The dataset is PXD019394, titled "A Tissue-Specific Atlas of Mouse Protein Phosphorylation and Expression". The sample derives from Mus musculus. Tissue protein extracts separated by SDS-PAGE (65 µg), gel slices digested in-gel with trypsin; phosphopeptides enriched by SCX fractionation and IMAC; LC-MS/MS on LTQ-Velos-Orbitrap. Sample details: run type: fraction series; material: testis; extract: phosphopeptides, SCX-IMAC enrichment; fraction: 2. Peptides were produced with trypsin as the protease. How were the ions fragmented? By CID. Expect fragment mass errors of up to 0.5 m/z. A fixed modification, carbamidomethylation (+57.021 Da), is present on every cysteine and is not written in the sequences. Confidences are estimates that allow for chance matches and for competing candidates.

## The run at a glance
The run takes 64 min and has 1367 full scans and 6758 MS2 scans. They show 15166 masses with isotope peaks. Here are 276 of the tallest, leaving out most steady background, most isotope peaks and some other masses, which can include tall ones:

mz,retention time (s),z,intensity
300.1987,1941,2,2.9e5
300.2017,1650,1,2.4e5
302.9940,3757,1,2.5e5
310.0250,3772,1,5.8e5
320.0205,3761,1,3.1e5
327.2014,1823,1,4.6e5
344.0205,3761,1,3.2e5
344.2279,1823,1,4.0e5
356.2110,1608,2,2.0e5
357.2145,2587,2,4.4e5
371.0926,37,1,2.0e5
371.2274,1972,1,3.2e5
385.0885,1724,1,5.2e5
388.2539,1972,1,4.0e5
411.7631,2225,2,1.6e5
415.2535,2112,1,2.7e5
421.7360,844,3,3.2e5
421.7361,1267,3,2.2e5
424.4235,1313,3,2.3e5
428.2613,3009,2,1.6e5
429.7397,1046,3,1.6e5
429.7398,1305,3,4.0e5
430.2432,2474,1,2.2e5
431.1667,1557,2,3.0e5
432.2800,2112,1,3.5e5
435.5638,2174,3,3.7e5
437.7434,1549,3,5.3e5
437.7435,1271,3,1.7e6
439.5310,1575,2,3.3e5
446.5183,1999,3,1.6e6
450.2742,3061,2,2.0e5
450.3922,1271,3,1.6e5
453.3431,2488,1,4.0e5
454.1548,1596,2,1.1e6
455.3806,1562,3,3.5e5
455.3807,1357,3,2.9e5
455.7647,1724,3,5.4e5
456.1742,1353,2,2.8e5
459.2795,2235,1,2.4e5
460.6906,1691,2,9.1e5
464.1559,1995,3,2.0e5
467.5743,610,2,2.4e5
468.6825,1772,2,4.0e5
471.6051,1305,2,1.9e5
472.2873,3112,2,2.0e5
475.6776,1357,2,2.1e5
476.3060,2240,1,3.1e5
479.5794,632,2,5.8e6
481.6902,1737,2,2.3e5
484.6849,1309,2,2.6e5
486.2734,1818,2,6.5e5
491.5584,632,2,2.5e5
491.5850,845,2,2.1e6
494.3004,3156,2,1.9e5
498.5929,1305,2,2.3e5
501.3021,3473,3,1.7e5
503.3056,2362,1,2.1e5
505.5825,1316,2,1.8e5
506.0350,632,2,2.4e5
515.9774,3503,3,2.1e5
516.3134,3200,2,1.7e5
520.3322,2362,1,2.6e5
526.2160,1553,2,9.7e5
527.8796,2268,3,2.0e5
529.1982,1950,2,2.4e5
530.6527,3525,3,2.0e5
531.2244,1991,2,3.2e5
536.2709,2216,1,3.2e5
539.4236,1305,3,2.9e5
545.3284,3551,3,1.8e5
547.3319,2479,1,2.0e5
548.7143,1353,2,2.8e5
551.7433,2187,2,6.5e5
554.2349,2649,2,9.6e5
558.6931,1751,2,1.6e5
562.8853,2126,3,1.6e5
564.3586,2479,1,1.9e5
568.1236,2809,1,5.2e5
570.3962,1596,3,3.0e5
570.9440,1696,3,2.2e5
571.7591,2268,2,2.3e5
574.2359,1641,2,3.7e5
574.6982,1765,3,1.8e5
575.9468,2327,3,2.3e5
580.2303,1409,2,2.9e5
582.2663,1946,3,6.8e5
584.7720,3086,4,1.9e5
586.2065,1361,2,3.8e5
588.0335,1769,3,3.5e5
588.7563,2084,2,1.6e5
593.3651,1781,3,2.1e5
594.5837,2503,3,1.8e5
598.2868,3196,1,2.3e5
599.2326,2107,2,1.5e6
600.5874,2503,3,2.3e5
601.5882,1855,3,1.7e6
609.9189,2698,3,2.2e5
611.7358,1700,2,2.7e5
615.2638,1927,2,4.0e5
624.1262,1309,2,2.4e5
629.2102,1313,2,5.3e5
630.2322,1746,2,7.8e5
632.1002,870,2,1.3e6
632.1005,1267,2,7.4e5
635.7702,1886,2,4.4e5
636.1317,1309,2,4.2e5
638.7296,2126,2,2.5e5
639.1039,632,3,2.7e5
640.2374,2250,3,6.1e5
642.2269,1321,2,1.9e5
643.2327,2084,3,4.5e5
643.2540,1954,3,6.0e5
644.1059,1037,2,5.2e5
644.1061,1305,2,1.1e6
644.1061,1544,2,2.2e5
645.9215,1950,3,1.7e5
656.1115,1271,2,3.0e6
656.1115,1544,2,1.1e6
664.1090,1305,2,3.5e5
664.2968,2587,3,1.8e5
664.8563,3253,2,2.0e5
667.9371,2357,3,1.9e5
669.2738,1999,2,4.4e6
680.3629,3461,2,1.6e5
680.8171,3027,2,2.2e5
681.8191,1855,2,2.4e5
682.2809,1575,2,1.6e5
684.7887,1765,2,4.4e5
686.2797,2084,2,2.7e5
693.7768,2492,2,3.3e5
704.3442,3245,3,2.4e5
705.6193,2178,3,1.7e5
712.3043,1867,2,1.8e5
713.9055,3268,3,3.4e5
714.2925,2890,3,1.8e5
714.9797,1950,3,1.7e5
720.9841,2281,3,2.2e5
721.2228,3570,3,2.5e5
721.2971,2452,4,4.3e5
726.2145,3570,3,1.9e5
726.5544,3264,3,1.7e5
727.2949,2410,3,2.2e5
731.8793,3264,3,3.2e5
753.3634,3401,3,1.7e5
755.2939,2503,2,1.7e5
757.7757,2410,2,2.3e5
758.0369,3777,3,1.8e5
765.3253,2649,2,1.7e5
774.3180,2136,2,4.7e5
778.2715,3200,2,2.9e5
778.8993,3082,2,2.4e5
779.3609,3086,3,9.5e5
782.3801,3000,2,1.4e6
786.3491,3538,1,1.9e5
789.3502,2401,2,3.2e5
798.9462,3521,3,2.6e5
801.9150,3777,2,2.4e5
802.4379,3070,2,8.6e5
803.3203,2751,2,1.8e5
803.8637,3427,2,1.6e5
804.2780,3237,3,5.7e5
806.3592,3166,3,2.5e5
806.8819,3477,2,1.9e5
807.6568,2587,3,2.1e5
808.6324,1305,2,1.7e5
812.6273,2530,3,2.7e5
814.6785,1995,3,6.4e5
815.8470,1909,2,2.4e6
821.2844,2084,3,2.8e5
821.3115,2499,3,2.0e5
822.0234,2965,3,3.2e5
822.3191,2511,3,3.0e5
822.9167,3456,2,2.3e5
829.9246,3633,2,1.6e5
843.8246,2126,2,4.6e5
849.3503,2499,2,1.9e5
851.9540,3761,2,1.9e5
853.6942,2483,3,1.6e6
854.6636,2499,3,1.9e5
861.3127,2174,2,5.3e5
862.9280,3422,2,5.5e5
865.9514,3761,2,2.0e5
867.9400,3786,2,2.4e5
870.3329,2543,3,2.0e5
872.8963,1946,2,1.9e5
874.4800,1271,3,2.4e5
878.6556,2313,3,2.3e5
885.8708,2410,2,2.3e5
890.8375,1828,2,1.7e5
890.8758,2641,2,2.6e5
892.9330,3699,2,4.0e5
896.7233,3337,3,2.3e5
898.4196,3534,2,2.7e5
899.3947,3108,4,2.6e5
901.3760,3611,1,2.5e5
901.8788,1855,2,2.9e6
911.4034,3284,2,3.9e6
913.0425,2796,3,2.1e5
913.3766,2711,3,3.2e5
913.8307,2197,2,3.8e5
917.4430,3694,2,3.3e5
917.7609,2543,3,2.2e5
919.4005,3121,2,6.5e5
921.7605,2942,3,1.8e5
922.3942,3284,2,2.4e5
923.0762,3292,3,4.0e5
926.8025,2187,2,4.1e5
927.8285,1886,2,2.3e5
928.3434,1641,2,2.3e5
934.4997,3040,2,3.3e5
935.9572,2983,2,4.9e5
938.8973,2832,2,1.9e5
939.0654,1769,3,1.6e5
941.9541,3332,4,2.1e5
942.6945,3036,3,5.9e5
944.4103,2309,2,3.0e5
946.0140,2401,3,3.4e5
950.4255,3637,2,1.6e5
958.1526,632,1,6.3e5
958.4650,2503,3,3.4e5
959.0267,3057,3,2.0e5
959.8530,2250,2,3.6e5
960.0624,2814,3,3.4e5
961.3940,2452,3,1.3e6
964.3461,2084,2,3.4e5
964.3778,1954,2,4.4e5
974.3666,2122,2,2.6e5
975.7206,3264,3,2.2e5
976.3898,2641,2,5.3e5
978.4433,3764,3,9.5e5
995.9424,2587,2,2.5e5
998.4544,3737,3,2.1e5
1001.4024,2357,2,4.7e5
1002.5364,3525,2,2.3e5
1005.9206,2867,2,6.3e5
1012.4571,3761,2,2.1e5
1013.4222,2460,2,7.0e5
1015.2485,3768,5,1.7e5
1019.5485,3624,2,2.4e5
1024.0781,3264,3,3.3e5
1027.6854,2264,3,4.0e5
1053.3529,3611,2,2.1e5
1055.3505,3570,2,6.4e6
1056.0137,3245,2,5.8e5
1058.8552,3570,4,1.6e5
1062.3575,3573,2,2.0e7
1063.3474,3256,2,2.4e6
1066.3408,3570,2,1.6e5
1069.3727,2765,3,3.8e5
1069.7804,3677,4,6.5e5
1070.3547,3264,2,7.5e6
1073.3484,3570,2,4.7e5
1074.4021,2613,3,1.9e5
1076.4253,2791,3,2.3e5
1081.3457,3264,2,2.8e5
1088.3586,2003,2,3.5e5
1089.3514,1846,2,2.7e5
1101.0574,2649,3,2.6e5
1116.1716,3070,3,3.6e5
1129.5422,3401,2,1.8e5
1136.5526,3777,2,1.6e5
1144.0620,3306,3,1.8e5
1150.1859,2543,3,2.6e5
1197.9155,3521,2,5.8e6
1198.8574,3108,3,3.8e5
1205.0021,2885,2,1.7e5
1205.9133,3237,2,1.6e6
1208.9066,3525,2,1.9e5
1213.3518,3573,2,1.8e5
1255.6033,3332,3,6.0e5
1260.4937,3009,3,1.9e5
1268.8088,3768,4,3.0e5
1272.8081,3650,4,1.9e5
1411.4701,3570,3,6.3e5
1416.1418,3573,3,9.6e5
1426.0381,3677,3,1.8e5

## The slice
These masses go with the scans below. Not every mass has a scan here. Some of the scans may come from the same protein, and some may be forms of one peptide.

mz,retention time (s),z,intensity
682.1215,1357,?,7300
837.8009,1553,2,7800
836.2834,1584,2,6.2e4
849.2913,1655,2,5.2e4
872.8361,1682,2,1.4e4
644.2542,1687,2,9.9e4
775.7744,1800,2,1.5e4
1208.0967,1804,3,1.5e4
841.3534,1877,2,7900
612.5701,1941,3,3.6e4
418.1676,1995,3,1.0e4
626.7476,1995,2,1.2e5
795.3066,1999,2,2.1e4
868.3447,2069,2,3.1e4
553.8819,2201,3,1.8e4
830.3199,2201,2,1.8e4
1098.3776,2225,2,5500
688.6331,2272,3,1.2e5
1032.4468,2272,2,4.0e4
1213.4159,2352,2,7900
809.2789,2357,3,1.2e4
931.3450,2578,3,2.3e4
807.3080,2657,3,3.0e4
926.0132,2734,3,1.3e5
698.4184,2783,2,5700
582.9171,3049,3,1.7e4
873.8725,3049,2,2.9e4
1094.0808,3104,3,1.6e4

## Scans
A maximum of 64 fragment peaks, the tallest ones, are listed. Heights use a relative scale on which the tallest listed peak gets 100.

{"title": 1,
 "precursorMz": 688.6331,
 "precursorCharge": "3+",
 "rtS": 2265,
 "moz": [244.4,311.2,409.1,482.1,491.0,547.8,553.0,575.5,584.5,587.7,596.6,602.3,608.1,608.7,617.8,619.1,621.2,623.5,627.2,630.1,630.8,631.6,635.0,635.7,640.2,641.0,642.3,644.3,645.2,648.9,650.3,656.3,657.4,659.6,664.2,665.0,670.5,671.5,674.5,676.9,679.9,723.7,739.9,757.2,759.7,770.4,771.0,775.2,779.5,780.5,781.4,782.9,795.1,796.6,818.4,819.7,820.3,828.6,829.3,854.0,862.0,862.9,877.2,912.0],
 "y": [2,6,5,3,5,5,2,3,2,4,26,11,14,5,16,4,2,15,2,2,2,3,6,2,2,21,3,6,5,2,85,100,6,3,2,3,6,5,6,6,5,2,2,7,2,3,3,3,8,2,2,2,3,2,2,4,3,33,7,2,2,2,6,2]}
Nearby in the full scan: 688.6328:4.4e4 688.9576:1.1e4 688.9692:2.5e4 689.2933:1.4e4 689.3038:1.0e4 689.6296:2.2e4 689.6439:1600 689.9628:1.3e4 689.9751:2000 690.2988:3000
Likeliest peptide: SGPS[+79.9663]PLSS[+79.9663]PNGKLTVAS[+79.9663]PK
Reliability: likely, 70%
Not ruled out: SGPS[+79.9663]PLSS[+79.9663]PNGKLT[+79.9663]VASPK [unlikely, 20%]; S[+79.9663]GPSPLSS[+79.9663]PNGKLTVAS[+79.9663]PK [unlikely, 5%]
Positional isomers that this scan does not fully resolve.
Protein: Ankyrin repeat domain-containing protein 17 (Ankrd17, Q99NH0)
Interpreted peaks, taking the likeliest candidate: 596.6 [y11(2+)], 679.9 [y12(2+)], 828.6 [y15(2+)], 641.0 [y17(3+)], 409.1 [b4], 619.1 [b6], 674.5 [y13-98(2+)], 779.5 [y15-98(2+)], 862.9 [y16-98(2+)], 311.2 [b4-98], 602.3 [y16-18(3+) or b6-17], 608.1 [b7-98 or y17-98(3+)], 656.3 [precursor-98(3+)]

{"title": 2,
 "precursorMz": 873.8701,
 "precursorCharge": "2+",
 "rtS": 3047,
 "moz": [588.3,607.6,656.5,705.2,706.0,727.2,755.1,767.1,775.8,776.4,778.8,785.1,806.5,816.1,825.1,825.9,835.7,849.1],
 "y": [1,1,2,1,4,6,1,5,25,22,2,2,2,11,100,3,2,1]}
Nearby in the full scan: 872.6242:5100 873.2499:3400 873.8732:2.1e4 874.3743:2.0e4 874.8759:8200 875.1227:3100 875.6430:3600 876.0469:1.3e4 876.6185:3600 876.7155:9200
Likeliest peptide: S[+79.9663]AVS[+79.9663]S[+79.9663]LRAFQTLAR
Reliability: likely, 70%
Protein: Nuclear protein MDM1 (Mdm1, Q9D067), if the peptide is right
Interpreted peaks: 806.5 [y7], 656.5 [y11-98(2+)], 706.0 [y12-98(2+)], 767.1 [b6-18], 825.1 [precursor-98(2+)]

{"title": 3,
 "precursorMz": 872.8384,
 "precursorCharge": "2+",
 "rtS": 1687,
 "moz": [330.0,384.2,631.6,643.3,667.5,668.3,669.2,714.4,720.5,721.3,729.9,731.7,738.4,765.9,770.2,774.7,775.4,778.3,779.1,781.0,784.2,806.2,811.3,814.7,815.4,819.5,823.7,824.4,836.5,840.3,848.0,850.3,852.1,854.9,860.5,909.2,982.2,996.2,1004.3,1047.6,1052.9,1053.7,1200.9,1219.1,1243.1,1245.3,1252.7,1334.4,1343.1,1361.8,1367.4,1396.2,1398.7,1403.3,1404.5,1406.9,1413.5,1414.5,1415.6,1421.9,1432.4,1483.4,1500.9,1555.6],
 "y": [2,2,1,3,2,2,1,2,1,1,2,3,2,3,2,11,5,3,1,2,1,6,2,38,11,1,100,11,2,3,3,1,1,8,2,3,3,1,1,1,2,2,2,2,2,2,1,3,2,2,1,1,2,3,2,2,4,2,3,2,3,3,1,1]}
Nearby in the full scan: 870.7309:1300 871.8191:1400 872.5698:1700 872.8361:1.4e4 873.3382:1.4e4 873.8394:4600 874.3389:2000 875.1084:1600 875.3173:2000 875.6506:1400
Likeliest peptide: SPQPVCS[+79.9663]PAGSDGT[+79.9663]PK
Reliability: likely, 65%
Not ruled out: SPQPVCS[+79.9663]PAGS[+79.9663]DGTPK [unlikely, 30%]
Positional isomers that this scan does not fully resolve.
Protein: Nipped-B-like protein (Nipbl, Q6KCD5)
Interpreted peaks, taking the likeliest candidate: 909.2 [y9], 1432.4 [y13], 836.5 [b7], 384.2 [y4-98], 643.3 [y7-98], 714.4 [y8-98], 1334.4 [y13-98], 1415.6 [y13-17], 731.7 [y14-98(2+)], 738.4 [b7-98], 1483.4 [b14-18], 823.7 [precursor-98(2+)]

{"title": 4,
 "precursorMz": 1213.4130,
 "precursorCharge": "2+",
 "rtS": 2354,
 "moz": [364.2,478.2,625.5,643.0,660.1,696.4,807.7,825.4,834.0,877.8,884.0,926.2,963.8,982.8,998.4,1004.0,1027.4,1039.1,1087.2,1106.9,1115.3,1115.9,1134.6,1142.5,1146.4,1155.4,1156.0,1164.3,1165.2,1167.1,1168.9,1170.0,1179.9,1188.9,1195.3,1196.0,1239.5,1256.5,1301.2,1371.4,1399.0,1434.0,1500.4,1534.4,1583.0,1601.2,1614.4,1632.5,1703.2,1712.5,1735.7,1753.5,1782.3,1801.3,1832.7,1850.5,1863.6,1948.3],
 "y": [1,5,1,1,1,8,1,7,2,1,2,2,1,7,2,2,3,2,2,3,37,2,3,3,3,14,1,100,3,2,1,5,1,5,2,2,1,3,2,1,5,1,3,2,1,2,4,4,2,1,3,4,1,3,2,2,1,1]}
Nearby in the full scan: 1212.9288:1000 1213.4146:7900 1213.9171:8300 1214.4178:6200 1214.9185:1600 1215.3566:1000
Likeliest peptide: YAEIS[+79.9663]S[+79.9663]DEDNDSDEAFESSR
Reliability: confident, 98%
Protein: Nipped-B-like protein (Nipbl, Q6KCD5)
Interpreted peaks: 478.2 [y4], 696.4 [y6], 825.4 [y7], 1027.4 [y9], 1142.5 [y10], 1256.5 [y11], 1500.4 [y13], 926.2 [b7], 1801.3 [b15], 982.8 [y17-98(2+)], 1301.2 [b11-98], 1632.5 [b14-98], 1850.5 [b16-98], 1164.3 [precursor-98(2+)]

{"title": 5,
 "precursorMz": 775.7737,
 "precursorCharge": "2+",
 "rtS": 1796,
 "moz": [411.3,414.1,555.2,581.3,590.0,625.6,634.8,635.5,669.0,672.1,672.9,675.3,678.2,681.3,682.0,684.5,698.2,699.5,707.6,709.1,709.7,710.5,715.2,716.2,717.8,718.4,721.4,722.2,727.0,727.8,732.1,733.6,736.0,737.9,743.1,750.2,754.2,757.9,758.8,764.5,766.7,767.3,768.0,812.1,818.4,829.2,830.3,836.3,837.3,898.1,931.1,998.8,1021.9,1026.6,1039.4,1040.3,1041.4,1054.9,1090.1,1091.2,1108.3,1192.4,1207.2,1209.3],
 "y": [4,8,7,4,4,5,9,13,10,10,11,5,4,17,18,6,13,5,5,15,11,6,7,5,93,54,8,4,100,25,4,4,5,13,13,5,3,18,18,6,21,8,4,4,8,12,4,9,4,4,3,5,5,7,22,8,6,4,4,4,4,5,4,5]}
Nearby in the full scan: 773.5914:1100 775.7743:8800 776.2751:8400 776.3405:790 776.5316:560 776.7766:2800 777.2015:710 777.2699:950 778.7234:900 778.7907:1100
Likeliest peptide: SPCS[+79.9663]PLNCGSS[+79.9663]PK
Reliability: likely, 80%
Not ruled out: S[+79.9663]PCSPLNCGSS[+79.9663]PK [unlikely, 10%]; SPCS[+79.9663]PLNCGS[+79.9663]SPK [unlikely, 5%]
Positional isomers that this scan does not fully resolve.
Protein: Protein tyrosine phosphatase domain-containing protein 1 (Ptpdc1, Q6NZK8)
Interpreted peaks, taking the likeliest candidate: 411.3 [y3], 555.2 [y5], 715.2 [y6], 829.2 [y7], 1039.4 [y9], 836.3 [b7], 698.2 [y6-17], 634.8 [y11-98(2+)], 414.1 [b4-98], 818.4 [b7-18], 1209.3 [b11-98], 581.3 [a5], 727.0 [precursor-98(2+)], 766.7 [precursor-18(2+)], 830.3 [y7 isotope], 837.3 [b7 isotope], 1040.3 [y9 isotope]

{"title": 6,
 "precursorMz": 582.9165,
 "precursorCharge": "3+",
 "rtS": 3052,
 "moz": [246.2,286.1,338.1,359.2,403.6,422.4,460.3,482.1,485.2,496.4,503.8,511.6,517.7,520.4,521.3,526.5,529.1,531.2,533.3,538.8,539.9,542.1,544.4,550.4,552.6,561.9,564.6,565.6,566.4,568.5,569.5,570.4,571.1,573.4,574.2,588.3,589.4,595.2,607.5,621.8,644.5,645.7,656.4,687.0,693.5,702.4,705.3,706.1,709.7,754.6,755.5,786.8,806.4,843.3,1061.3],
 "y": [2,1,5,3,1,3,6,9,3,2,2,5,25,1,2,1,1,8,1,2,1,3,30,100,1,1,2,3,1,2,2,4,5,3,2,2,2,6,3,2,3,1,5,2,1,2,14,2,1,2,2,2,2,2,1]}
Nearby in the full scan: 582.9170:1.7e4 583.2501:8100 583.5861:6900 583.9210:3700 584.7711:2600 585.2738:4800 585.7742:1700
Likeliest peptide: S[+79.9663]AVS[+79.9663]S[+79.9663]LRAFQTLAR
Reliability: confident, 98%
Protein: Nuclear protein MDM1 (Mdm1, Q9D067)
Interpreted peaks: 359.2 [y3], 460.3 [y4], 588.3 [y5], 806.4 [y7], 482.1 [y8(2+)], 705.3 [y11(2+)], 338.1 [b3], 644.5 [b10(2+)], 570.4 [y5-18], 656.4 [y11-98(2+)], 706.1 [y12-98(2+)], 843.3 [b7-98], 422.4 [b7-98(2+)], 531.2 [b9-98(2+)], 595.2 [b10-98(2+)], 550.4 [precursor-98(3+)]

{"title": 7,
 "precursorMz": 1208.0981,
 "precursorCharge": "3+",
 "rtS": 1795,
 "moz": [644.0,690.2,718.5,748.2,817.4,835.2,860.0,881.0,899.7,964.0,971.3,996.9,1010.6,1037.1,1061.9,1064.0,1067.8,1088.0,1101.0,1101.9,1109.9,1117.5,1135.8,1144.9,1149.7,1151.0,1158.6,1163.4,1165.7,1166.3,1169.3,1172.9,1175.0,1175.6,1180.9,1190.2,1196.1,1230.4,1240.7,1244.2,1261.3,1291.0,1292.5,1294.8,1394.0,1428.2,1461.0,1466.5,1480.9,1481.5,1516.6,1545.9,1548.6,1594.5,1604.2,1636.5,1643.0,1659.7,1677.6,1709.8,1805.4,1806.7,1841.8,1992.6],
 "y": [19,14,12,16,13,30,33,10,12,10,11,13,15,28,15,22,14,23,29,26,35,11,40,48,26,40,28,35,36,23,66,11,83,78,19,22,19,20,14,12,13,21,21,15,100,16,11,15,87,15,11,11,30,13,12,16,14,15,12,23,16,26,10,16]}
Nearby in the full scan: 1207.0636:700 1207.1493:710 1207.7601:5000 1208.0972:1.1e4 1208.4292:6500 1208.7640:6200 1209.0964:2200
Likeliest peptide: EGGGDSSASSPTEEEQEQGEMS[+79.9663]ACS[+79.9663]DEGTAQEGK selected as M+1
Reliability: likely, 80%
Not ruled out: EGGGDSSASSPTEEEQEQGEMS[+79.9663]ACSDEGT[+79.9663]AQEGK selected as M+1 [unlikely, 5%]
Positional isomers that this scan does not fully resolve.
Protein: MARCKS-related protein (Marcksl1, P28667)
Interpreted peaks, taking the likeliest candidate: 690.2 [y7], 1037.1 [y18(2+)], 1165.7 [y20(2+)], 1230.4 [y21(2+)], 1294.8 [y22(2+)], 1394.0 [y24(2+)], 1480.9 [y26(2+)], 1516.6 [y27(2+)], 748.2 [b9], 835.2 [b10], 1548.6 [b16], 1677.6 [b17], 1061.9 [b21(2+)], 1180.9 [b23(2+)], 1466.5 [b27(2+)], 1545.9 [b29(2+)], 1163.4 [y11-98], 860.0 [y16-98(2+)], 964.0 [y17-18(2+)], 1261.3 [y11 or b24(2+)], 1175.0 [precursor-98(3+)]

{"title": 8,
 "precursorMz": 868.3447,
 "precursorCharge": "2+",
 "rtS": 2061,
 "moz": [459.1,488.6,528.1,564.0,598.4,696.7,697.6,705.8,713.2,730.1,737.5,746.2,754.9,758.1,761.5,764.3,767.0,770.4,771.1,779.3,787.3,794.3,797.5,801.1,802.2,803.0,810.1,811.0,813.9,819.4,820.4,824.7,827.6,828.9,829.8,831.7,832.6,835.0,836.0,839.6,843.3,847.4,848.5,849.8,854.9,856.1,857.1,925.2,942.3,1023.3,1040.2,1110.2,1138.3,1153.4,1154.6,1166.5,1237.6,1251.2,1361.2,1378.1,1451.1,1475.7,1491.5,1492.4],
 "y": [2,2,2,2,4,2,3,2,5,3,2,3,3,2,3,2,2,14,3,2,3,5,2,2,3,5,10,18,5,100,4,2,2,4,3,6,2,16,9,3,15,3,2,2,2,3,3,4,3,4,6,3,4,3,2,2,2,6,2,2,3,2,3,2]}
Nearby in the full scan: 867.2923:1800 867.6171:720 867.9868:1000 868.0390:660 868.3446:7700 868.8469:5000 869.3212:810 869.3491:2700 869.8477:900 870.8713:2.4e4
Likeliest peptide: LNQELDS[+79.9663]DDS[+79.9663]AQLK
Reliability: confident, 99%
Protein: Centrosomal protein of 162 kDa (Cep162, Q6ZQ06)
Interpreted peaks: 459.1 [y4], 1023.3 [y8], 1138.3 [y9], 754.9 [y12(2+)], 598.4 [b5], 713.2 [b6], 1110.2 [b9], 758.1 [y7-98], 925.2 [y8-98], 1040.2 [y9-98], 1153.4 [y10-98], 819.4 [precursor-98(2+)], 1154.6 [y10-98 isotope]

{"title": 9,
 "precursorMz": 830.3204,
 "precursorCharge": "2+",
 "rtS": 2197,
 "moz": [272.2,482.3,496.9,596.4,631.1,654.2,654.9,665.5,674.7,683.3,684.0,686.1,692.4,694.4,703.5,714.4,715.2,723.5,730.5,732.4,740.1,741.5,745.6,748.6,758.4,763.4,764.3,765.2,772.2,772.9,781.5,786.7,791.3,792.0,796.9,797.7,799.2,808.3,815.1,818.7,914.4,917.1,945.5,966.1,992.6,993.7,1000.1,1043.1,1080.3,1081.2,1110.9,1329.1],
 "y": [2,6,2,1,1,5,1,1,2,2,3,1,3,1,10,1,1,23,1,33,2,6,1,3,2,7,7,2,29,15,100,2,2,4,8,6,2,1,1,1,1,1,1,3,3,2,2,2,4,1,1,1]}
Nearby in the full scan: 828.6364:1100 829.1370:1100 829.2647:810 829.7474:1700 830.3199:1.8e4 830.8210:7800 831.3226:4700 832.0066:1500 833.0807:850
Likeliest peptide: SS[+79.9663]PQHS[+79.9663]LS[+79.9663]NPLPR
Reliability: probable, 90%
Not ruled out: S[+79.9663]SPQHS[+79.9663]LS[+79.9663]NPLPR [unlikely, 5%]
Positional isomers that this scan does not fully resolve.
Protein: Isoform 2 of Serine/threonine-protein kinase tousled-like 2 (Tlk2, O55047-2)
Interpreted peaks, taking the likeliest candidate: 482.3 [y4], 763.4 [y6], 703.5 [y11(2+)], 945.5 [y8-98], 654.2 [y11-98(2+)], 799.2 [b7-98], 1080.3 [b9-98], 781.5 [precursor-98(2+)], 1081.2 [b9-98 isotope]

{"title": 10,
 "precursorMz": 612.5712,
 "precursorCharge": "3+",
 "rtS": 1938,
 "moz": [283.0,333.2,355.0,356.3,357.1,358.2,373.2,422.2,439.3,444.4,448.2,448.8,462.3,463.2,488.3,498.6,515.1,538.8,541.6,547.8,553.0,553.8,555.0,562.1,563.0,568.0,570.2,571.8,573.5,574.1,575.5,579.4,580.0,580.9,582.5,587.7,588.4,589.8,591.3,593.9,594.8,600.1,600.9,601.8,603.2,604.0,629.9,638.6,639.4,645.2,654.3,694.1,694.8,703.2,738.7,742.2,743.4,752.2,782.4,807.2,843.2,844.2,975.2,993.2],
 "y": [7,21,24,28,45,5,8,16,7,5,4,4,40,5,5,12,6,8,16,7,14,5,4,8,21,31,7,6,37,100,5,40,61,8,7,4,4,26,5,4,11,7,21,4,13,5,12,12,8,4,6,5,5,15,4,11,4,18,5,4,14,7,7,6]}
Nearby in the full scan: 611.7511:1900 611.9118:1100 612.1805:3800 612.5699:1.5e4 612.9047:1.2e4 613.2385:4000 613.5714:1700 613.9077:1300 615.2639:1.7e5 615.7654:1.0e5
Likeliest peptide: S[+79.9663]RTAS[+79.9663]GSSVTS[+79.9663]LEGTR
Reliability: unlikely, 25%
Not ruled out: S[+79.9663]RT[+79.9663]ASGSSVTS[+79.9663]LEGTR [unlikely, 15%]; SRT[+79.9663]AS[+79.9663]GSSVTS[+79.9663]LEGTR [unlikely, 15%]; SRTAS[+79.9663]GS[+79.9663]SVTS[+79.9663]LEGTR [unlikely, 10%]
Positional isomers that this scan does not fully resolve.
Protein: Protein NDRG1 (Ndrg1, Q62433), if the peptide is right
Interpreted peaks, taking the likeliest candidate: 333.2 [y3], 462.3 [y4], 742.2 [y6], 843.2 [y7], 422.2 [y7(2+)], 807.2 [b7], 993.2 [b9], 547.8 [b10(2+)], 752.2 [b13(2+)], 373.2 [y7-98(2+)], 645.2 [b5-18], 283.0 [b5-98(2+)], 355.0 [b7-98(2+)], 498.6 [b10-98(2+)], 582.5 [b11-98(2+)], 638.6 [b12-98(2+)], 782.4 [b15-98(2+)], 703.2 [b13-98(2+) or b6-17], 580.0 [precursor-98(3+)], 463.2 [y4 isotope], 743.4 [y6 isotope], 844.2 [y7 isotope]

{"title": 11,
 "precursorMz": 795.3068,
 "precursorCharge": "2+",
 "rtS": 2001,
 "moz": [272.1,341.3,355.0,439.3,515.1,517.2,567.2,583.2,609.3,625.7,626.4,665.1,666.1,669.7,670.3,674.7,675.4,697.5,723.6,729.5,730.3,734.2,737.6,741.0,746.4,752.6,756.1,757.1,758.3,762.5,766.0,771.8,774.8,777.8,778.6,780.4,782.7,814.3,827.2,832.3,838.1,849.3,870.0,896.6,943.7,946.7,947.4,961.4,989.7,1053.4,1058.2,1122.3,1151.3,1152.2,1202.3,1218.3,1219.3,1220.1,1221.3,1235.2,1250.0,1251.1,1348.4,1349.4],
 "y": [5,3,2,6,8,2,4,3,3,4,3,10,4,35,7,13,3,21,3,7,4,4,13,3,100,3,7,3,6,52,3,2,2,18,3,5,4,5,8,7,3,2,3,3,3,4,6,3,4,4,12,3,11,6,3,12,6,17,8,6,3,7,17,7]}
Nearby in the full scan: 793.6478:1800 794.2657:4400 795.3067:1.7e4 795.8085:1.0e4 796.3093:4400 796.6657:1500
Likeliest peptide: IQLCQDS[+79.9663]PES[+79.9663]PR
Reliability: confident, 99%
Protein: BTB/POZ domain-containing protein 18 (Btbd18, A0A0A6YY25)
Interpreted peaks: 272.1 [y2], 439.3 [y3], 665.1 [y5], 832.3 [y6], 947.4 [y7], 1235.2 [y9], 1348.4 [y10], 674.7 [y10(2+)], 515.1 [b4], 758.3 [b6], 1151.3 [b9], 341.3 [y3-98], 567.2 [y5-98], 734.2 [y6-98], 814.3 [y6-18], 849.3 [y7-98], 1058.2 [y8-17], 1218.3 [y9-17], 626.4 [b5-17], 827.2 [b7-98], 1053.4 [b9-98], 746.4 [precursor-98(2+)], 666.1 [y5 isotope], 1152.2 [b9 isotope], 1219.3 [y9-17 isotope], 1349.4 [y10 isotope]

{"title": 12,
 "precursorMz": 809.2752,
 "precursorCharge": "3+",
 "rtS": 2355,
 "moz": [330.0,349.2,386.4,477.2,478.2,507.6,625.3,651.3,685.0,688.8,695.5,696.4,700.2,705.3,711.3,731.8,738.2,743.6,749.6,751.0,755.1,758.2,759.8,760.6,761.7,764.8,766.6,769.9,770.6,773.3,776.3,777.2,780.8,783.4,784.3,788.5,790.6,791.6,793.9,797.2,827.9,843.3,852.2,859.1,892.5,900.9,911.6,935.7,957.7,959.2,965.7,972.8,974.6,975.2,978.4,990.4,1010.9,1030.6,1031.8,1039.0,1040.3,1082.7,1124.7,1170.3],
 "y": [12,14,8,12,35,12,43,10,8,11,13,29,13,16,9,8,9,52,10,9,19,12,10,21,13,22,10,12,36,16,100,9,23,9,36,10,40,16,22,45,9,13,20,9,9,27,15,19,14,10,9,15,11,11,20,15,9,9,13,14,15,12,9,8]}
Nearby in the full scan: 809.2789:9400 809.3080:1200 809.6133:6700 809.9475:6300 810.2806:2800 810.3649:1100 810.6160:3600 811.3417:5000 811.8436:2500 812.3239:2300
Likeliest peptide: YAEIS[+79.9663]S[+79.9663]DEDNDSDEAFESSR
Reliability: likely, 75%
Not ruled out: YAEIS[+79.9663]SDEDNDS[+79.9663]DEAFESSR [unlikely, 15%]; YAEISS[+79.9663]DEDNDS[+79.9663]DEAFESSR [unlikely, 10%]
Positional isomers that this scan does not fully resolve.
Protein: Nipped-B-like protein (Nipbl, Q6KCD5)
Interpreted peaks, taking the likeliest candidate: 349.2 [y3], 478.2 [y4], 625.3 [y5], 696.4 [y6], 751.0 [y13(2+)], 1031.8 [y17(2+)], 477.2 [b4], 1170.3 [b9], 700.2 [b11(2+)], 743.6 [b12(2+)], 651.3 [b11-98(2+)], 852.2 [b15-98(2+)], 990.4 [b17-98(2+)], 975.2 [y16(2+) or b16(2+)], 776.3 [precursor-98(3+)]

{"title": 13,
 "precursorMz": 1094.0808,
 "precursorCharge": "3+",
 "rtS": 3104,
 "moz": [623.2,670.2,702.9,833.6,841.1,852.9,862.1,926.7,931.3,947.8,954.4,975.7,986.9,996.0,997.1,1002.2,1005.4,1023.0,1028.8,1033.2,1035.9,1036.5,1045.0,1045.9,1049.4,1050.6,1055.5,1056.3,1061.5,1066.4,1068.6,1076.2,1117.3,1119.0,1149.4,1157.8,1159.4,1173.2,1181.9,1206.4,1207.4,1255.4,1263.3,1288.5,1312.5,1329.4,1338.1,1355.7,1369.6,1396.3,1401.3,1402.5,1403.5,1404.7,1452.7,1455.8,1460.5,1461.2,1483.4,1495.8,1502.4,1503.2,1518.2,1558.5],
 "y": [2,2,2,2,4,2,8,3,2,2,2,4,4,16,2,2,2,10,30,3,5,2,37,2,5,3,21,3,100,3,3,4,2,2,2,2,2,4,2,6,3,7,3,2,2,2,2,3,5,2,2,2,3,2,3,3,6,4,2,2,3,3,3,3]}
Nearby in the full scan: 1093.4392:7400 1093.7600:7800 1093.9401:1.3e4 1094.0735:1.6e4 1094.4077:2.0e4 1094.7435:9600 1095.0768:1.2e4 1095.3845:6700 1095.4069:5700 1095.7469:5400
Likeliest peptide: FRGDFDS[+79.9663]DEES[+79.9663]LGYTLESDEEEET[+79.9663]LK
Reliability: possible, 45%
Not ruled out: FRGDFDS[+79.9663]DEES[+79.9663]LGYTLES[+79.9663]DEEEETLK [unlikely, 25%]; FRGDFDS[+79.9663]DEESLGY[+79.9663]TLESDEEEET[+79.9663]LK [unlikely, 10%]
Positional isomers that this scan does not fully resolve.
Protein: SMC5-SMC6 complex localization factor protein 2 (Slf2, Q6P9P0), if the peptide is right
Interpreted peaks, taking the likeliest candidate: 1159.4 [y9], 1288.5 [y10], 862.1 [y14(2+)], 1066.4 [y17(2+)], 1045.0 [y25(3+)], 623.2 [b5], 1149.4 [b9], 1055.5 [y8-17], 702.9 [y12-98(2+)], 841.1 [b14-98(2+)], 1056.3 [y8-17 isotope]

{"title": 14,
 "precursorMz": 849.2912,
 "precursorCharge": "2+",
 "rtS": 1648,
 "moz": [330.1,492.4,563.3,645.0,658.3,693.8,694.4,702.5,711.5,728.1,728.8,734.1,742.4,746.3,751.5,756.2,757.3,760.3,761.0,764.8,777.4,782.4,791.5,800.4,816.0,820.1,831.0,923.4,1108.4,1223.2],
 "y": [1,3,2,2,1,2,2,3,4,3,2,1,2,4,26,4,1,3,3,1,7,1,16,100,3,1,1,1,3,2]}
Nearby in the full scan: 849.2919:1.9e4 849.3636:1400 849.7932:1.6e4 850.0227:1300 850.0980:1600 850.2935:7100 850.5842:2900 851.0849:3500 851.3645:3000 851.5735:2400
Likeliest peptide: SGS[+79.9663]YSGRS[+79.9663]PS[+79.9663]PYGR
Reliability: possible, 55%
Not ruled out: SGS[+79.9663]YS[+79.9663]GRSPS[+79.9663]PYGR [unlikely, 15%]; S[+79.9663]GSYSGRS[+79.9663]PS[+79.9663]PYGR [unlikely, 10%]
Positional isomers that this scan does not fully resolve.
Protein: Cyclin-dependent kinase 12 (Cdk12, Q14AX6), if the peptide is right
Interpreted peaks, taking the likeliest candidate: 492.4 [y4], 756.2 [y6], 693.8 [y11(2+)], 777.4 [y12(2+)], 658.3 [y6-98], 563.3 [y10-98(2+)], 645.0 [y11-98(2+)], 1108.4 [b10-98], 800.4 [precursor-98(2+)]

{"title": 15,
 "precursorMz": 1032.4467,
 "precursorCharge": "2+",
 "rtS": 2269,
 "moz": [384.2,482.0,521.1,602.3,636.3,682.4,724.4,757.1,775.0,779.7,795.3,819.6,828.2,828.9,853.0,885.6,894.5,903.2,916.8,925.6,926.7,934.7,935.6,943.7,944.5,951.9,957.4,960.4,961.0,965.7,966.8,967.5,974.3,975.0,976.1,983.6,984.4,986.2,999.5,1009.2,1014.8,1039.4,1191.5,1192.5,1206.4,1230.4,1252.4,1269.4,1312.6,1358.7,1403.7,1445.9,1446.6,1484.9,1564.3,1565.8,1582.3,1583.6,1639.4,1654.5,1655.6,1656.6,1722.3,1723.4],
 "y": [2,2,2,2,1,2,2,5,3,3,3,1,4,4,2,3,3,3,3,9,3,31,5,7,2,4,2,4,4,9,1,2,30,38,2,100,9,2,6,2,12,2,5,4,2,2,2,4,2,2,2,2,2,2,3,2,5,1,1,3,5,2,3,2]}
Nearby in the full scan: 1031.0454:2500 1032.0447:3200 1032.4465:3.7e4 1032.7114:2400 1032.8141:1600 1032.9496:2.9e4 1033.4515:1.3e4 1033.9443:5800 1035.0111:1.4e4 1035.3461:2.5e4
Likeliest peptide: SGPS[+79.9663]PLSS[+79.9663]PNGKLTVAS[+79.9663]PK
Reliability: likely, 80%
Not ruled out: S[+79.9663]GPSPLSS[+79.9663]PNGKLTVAS[+79.9663]PK [unlikely, 10%]
Positional isomers that this scan does not fully resolve.
Protein: Ankyrin repeat domain-containing protein 17 (Ankrd17, Q99NH0)
Interpreted peaks, taking the likeliest candidate: 482.0 [y4], 682.4 [y6], 795.3 [y7], 1191.5 [y11], 1655.6 [y15], 828.2 [y15(2+)], 960.4 [y17(2+)], 1269.4 [b12], 521.1 [b6-98], 775.0 [b8-98], 986.2 [b10-98], 983.6 [precursor-98(2+)], 1192.5 [y11 isotope], 1656.6 [y15 isotope]

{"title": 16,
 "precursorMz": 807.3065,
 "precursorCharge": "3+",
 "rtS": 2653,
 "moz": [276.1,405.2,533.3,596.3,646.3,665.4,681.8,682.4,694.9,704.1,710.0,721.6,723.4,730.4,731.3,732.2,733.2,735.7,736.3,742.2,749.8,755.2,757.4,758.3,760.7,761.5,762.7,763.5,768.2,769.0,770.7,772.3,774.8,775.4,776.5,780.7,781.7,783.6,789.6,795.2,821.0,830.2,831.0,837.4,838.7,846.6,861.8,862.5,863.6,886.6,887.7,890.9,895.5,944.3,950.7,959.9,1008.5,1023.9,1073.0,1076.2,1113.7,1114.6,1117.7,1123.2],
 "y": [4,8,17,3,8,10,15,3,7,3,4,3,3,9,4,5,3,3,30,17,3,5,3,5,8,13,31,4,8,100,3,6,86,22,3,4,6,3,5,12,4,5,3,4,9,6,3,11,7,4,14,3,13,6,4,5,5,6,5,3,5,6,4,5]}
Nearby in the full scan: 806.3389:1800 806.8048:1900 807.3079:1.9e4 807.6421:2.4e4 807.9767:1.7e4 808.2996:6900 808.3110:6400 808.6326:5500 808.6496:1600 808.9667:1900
Likeliest peptide: S[+79.9663]LHGEFS[+79.9663]ASDSS[+79.9663]LTDIQETR
Reliability: unlikely, 30%
Not ruled out: S[+79.9663]LHGEFS[+79.9663]ASDS[+79.9663]SLTDIQETR [unlikely, 25%]; SLHGEFSAS[+79.9663]DS[+79.9663]S[+79.9663]LTDIQETR [unlikely, 15%]; S[+79.9663]LHGEFS[+79.9663]AS[+79.9663]DSSLTDIQETR [unlikely, 10%]
Positional isomers that this scan does not fully resolve.
Protein: Signal-induced proliferation-associated 1-like protein 1 (Sipa1l1, Q8C0T5), if the peptide is right
Interpreted peaks, taking the likeliest candidate: 276.1 [y2], 405.2 [y3], 533.3 [y4], 646.3 [y5], 761.5 [y6], 862.5 [y7], 596.3 [b10(2+)], 887.7 [b15(2+)], 944.3 [b16(2+)], 1008.5 [b17(2+)], 1073.0 [b18(2+)], 838.7 [b15-98(2+)], 895.5 [b16-98(2+)], 1023.9 [b18-98(2+)], 774.8 [precursor-98(3+)], 863.6 [y7 isotope]

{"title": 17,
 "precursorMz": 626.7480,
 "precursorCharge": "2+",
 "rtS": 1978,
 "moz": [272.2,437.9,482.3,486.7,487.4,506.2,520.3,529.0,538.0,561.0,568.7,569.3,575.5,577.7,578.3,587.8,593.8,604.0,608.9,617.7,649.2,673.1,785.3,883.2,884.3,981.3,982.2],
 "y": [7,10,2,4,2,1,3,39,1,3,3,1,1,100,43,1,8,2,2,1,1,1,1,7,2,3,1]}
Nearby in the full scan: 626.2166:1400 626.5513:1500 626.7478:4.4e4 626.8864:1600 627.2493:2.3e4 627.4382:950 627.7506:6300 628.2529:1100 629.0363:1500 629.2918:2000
Likeliest peptide: S[+79.9663]LS[+79.9663]RS[+79.9663]PLPR
Reliability: probable, 95%
Protein: a variant or close relative of Cyclin-dependent kinase 12 (Cdk12, Q14AX6)
Interpreted peaks: 272.2 [y2], 482.3 [y4], 486.7 [y7(2+)], 981.3 [b7], 437.9 [y7-98(2+)], 506.2 [b4-98], 673.1 [b5-98], 883.2 [b7-98], 577.7 [precursor-98(2+)], 884.3 [b7-98 isotope], 982.2 [b7 isotope]

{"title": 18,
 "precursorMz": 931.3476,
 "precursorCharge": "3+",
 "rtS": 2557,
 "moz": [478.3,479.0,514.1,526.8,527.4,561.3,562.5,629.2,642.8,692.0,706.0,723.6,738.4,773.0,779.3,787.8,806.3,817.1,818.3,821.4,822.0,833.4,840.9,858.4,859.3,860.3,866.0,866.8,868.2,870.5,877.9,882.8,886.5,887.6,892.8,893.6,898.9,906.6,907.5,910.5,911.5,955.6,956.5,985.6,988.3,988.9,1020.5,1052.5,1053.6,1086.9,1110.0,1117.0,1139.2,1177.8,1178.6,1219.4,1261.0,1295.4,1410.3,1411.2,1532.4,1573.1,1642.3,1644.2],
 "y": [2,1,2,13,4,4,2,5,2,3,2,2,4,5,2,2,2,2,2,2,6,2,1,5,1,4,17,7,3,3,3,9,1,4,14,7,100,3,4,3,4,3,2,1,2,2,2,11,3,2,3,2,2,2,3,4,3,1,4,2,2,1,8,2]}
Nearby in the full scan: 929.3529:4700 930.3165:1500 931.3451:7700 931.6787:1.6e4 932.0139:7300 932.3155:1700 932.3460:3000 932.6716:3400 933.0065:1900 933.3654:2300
Likeliest peptide: NRS[+79.9663]PS[+79.9663]DSDM[+15.9949]EDYS[+79.9663]PPPSLSEVAR
Reliability: likely, 65%
Not ruled out: NRS[+79.9663]PSDS[+79.9663]DM[+15.9949]EDYS[+79.9663]PPPSLSEVAR [unlikely, 20%]
Positional isomers that this scan does not fully resolve.
Protein: Nipped-B-like protein (Nipbl, Q6KCD5)
Interpreted peaks, taking the likeliest candidate: 858.4 [y8], 955.6 [y9], 478.3 [y9(2+)], 1052.5 [y10], 526.8 [y10(2+)], 1219.4 [y11], 692.0 [y12(2+)], 988.3 [y17(2+)], 1177.8 [y20(2+)], 817.1 [b6], 1410.3 [b11], 738.4 [b12-98(2+)], 1642.3 [b13-98], 822.0 [b13-98(2+)], 898.9 [precursor-98(3+)], 859.3 [y8 isotope], 956.5 [y9 isotope], 1053.6 [y10 isotope], 1411.2 [b11 isotope]

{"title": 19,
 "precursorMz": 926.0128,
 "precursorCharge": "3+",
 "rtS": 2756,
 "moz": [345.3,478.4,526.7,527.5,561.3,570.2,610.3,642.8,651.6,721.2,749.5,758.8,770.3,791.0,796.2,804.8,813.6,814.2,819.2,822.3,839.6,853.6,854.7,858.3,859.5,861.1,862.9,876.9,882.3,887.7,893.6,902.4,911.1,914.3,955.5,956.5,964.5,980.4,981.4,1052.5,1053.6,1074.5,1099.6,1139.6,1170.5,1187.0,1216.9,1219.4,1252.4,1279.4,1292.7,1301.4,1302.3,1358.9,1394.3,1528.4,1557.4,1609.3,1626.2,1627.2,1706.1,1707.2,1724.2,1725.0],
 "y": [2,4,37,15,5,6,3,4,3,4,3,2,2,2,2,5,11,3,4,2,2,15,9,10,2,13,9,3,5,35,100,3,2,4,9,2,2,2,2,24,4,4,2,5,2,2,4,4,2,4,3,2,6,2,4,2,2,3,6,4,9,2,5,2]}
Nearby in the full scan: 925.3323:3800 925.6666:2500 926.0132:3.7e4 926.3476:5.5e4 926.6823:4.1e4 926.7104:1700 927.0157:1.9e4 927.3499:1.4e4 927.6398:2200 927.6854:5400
Likeliest peptide: NRS[+79.9663]PS[+79.9663]DS[+79.9663]DMEDYSPPPSLSEVAR
Reliability: likely, 80%
Not ruled out: NRS[+79.9663]PS[+79.9663]DSDMEDYS[+79.9663]PPPSLSEVAR [unlikely, 5%]
Positional isomers that this scan does not fully resolve.
Protein: Nipped-B-like protein (Nipbl, Q6KCD5)
Interpreted peaks, taking the likeliest candidate: 345.3 [y3], 858.3 [y8], 955.5 [y9], 478.4 [y9(2+)], 1052.5 [y10], 526.7 [y10(2+)], 1139.6 [y11], 570.2 [y11(2+)], 651.6 [y12(2+)], 819.2 [b12(2+)], 1724.2 [b13], 862.9 [b13(2+)], 642.8 [y12-18(2+)], 770.3 [b12-98(2+)], 813.6 [b13-98(2+)], 853.6 [b13-18(2+)], 1216.9 [b21-98(2+)], 1252.4 [b22-98(2+)], 887.7 [y16-18(2+) or y22(3+)], 893.6 [precursor-98(3+)], 859.5 [y8 isotope], 956.5 [y9 isotope], 1053.6 [y10 isotope], 1725.0 [b13 isotope]

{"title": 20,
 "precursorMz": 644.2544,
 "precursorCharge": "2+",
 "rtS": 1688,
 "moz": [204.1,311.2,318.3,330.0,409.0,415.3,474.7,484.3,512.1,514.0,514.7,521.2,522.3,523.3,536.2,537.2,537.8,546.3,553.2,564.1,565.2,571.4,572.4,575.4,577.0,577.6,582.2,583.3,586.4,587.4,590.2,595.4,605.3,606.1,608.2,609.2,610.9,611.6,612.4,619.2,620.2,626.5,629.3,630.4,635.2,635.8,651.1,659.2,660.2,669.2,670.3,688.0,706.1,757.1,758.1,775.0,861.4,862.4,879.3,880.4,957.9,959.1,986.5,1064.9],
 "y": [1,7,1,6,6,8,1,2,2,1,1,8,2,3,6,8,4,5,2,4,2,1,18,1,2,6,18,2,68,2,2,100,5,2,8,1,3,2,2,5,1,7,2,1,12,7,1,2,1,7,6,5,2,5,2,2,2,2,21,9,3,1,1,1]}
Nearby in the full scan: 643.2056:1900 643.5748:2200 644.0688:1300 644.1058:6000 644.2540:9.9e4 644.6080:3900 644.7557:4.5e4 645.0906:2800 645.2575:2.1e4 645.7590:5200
Likeliest peptide: SGPS[+79.9663]PLSS[+79.9663]PNGK
Reliability: confident, 98%
Protein: Ankyrin repeat domain-containing protein 17 (Ankrd17, Q99NH0)
Interpreted peaks: 415.3 [y4], 582.2 [y5], 669.2 [y6], 879.3 [y8], 572.4 [y10(2+)], 409.0 [b4], 619.2 [b6], 706.1 [b7], 564.1 [y5-18], 861.4 [y8-18], 523.3 [y10-98(2+)], 311.2 [b4-98], 521.2 [b6-98], 608.2 [b7-98], 595.4 [precursor-98(2+)], 635.2 [precursor-18(2+)], 522.3 [b6-98 isotope], 583.3 [y5 isotope], 609.2 [b7-98 isotope], 620.2 [b6 isotope], 880.4 [y8 isotope]

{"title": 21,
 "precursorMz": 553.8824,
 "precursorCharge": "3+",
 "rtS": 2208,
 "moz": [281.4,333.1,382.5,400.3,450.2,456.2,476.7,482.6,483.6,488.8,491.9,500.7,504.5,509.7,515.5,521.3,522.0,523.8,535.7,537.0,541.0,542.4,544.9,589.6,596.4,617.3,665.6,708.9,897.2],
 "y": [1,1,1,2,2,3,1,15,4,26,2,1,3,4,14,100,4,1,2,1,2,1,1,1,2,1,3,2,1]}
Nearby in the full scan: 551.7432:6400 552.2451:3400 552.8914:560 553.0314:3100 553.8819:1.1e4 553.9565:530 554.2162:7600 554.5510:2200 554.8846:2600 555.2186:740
Likeliest peptide: SS[+79.9663]PQHS[+79.9663]LS[+79.9663]NPLPR
Reliability: unlikely, 25%
Not ruled out: S[+79.9663]S[+79.9663]PQHSLS[+79.9663]NPLPR [unlikely, 25%]; S[+79.9663]SPQHS[+79.9663]LS[+79.9663]NPLPR [unlikely, 10%]
Positional isomers that this scan does not fully resolve.
Protein: Isoform 2 of Serine/threonine-protein kinase tousled-like 2 (Tlk2, O55047-2), if the peptide is right
Interpreted peaks, taking the likeliest candidate: 482.6 [y4], 596.4 [y5], 665.6 [y6-98], 541.0 [b9-98(2+)], 521.3 [precursor-98(3+)], 483.6 [y4 isotope]

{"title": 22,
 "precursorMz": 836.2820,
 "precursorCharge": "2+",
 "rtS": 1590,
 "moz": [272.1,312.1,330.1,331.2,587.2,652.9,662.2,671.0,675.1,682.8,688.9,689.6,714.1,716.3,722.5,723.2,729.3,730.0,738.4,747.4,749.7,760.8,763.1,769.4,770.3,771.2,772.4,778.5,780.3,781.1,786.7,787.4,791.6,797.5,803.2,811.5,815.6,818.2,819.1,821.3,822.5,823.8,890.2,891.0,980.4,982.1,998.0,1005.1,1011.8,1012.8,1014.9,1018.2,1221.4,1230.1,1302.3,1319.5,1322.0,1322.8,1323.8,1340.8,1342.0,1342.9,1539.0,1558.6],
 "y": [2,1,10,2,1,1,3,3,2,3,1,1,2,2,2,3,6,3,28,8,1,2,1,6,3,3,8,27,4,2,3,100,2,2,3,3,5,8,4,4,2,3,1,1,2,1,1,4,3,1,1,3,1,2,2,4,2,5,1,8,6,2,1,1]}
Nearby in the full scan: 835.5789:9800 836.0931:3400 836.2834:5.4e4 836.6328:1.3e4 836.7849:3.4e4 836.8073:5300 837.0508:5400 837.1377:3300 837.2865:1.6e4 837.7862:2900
Likeliest peptide: AGGS[+79.9663]PAS[+79.9663]YHGSTS[+79.9663]PR
Reliability: unlikely, 20%
Not ruled out: AGGS[+79.9663]PASYHGS[+79.9663]TS[+79.9663]PR [unlikely, 15%]; AGGS[+79.9663]PASYHGST[+79.9663]S[+79.9663]PR [unlikely, 5%]; AGGS[+79.9663]PASY[+79.9663]HGSTS[+79.9663]PR [unlikely, 5%]
Positional isomers that this scan does not fully resolve.
Protein: Epsin-2 (Epn2, Q8CHU3), if the peptide is right
Interpreted peaks, taking the likeliest candidate: 272.1 [y2], 821.3 [y7], 1319.5 [y11], 772.4 [y13(2+)], 803.2 [y7-18], 1302.3 [b13-98], 787.4 [precursor-98(2+)]

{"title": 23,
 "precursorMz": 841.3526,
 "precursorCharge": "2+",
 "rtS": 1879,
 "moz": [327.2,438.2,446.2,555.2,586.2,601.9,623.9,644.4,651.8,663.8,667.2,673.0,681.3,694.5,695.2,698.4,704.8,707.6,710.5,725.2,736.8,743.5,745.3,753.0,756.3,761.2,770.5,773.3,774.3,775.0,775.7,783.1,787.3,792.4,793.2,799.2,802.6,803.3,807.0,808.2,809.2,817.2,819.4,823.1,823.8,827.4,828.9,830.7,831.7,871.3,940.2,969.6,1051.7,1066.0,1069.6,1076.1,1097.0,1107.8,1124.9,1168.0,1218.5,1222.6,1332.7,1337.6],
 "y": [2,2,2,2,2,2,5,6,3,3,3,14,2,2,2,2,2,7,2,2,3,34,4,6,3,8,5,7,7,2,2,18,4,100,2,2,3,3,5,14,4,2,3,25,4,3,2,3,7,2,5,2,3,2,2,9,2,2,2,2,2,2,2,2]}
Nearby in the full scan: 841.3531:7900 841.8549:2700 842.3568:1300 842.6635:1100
Likeliest peptide: VAS[+79.9663]PRS[+79.9663]LS[+79.9663]PTTPTK
Reliability: probable, 90%
Protein: Structure-specific endonuclease subunit SLX4 (Slx4, Q6P1D7)
Interpreted peaks: 446.2 [y4], 644.4 [y6], 673.0 [y11(2+)], 756.3 [y12(2+)], 871.3 [b7], 327.2 [y3-18], 623.9 [y11-98(2+)], 783.1 [y13-18(2+)], 773.3 [b7-98], 940.2 [b8-98], 792.4 [precursor-98(2+)]

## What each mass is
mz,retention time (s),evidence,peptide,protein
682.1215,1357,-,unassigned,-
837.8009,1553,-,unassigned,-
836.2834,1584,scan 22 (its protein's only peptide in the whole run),AGGS[+79.9663]PAS[+79.9663]YHGSTS[+79.9663]PR (only a guess),"Epn2, if the peptide is right (rests on one peptide)"
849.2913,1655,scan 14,SGS[+79.9663]YSGRS[+79.9663]PS[+79.9663]PYGR (uncertain),"Cdk12, if the peptide is right"
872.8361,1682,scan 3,SPQPVCS[+79.9663]PAGSDGT[+79.9663]PK (site uncertain),Nipbl
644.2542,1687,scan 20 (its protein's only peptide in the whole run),SGPS[+79.9663]PLSS[+79.9663]PNGK,Ankrd17 (rests on one peptide)
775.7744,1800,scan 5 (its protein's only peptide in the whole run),SPCS[+79.9663]PLNCGSS[+79.9663]PK (site uncertain),Ptpdc1 (rests on one peptide)
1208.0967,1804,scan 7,EGGGDSSASSPTEEEQEQGEMS[+79.9663]ACS[+79.9663]DEGTAQEGK selected as M+1 (site uncertain),Marcksl1
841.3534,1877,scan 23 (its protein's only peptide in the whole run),VAS[+79.9663]PRS[+79.9663]LS[+79.9663]PTTPTK,Slx4 (rests on one peptide)
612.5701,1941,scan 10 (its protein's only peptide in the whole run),S[+79.9663]RTAS[+79.9663]GSSVTS[+79.9663]LEGTR (only a guess),"Ndrg1, if the peptide is right (rests on one peptide)"
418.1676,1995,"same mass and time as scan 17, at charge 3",S[+79.9663]LS[+79.9663]RS[+79.9663]PLPR,a variant or close relative of Cdk12
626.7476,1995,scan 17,S[+79.9663]LS[+79.9663]RS[+79.9663]PLPR,a variant or close relative of Cdk12
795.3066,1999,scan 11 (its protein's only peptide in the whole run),IQLCQDS[+79.9663]PES[+79.9663]PR,Btbd18 (rests on one peptide)
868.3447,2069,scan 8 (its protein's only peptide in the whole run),LNQELDS[+79.9663]DDS[+79.9663]AQLK,Cep162 (rests on one peptide)
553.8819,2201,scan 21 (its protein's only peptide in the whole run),SS[+79.9663]PQHS[+79.9663]LS[+79.9663]NPLPR (only a guess),"Tlk2, if the peptide is right (rests on one peptide)"
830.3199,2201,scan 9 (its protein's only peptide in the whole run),SS[+79.9663]PQHS[+79.9663]LS[+79.9663]NPLPR (site uncertain),Tlk2 (rests on one peptide)
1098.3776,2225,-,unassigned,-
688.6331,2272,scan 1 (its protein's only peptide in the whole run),SGPS[+79.9663]PLSS[+79.9663]PNGKLTVAS[+79.9663]PK (site uncertain),Ankrd17 (rests on one peptide)
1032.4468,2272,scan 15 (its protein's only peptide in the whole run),SGPS[+79.9663]PLSS[+79.9663]PNGKLTVAS[+79.9663]PK (site uncertain),Ankrd17 (rests on one peptide)
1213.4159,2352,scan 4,YAEIS[+79.9663]S[+79.9663]DEDNDSDEAFESSR,Nipbl
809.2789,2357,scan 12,YAEIS[+79.9663]S[+79.9663]DEDNDSDEAFESSR (site uncertain),Nipbl
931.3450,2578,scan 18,NRS[+79.9663]PS[+79.9663]DSDM[+15.9949]EDYS[+79.9663]PPPSLSEVAR (site uncertain),Nipbl
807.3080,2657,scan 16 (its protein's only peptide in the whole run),S[+79.9663]LHGEFS[+79.9663]ASDSS[+79.9663]LTDIQETR (only a guess),"Sipa1l1, if the peptide is right (rests on one peptide)"
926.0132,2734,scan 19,NRS[+79.9663]PS[+79.9663]DS[+79.9663]DMEDYSPPPSLSEVAR (site uncertain),Nipbl
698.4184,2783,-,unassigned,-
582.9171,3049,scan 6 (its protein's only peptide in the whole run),S[+79.9663]AVS[+79.9663]S[+79.9663]LRAFQTLAR,Mdm1 (rests on one peptide)
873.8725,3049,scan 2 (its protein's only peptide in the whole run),S[+79.9663]AVS[+79.9663]S[+79.9663]LRAFQTLAR (uncertain),"Mdm1, if the peptide is right (rests on one peptide)"
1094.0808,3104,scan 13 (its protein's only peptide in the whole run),FRGDFDS[+79.9663]DEES[+79.9663]LGYTLESDEEEET[+79.9663]LK (only a guess),"Slf2, if the peptide is right (rests on one peptide)"

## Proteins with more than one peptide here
- Scans 1, 15 and 20: 2 peptides of Ankyrin repeat domain-containing protein 17 (Ankrd17, Q99NH0). These scans cover residues 1689-1707 of its 2603 residues.
- Scans 3, 4, 12, 18 and 19: 3 peptides of Nipped-B-like protein (Nipbl, Q6KCD5). These scans cover residues 274-289, 1079-1098 and 1142-1164 of its 2798 residues.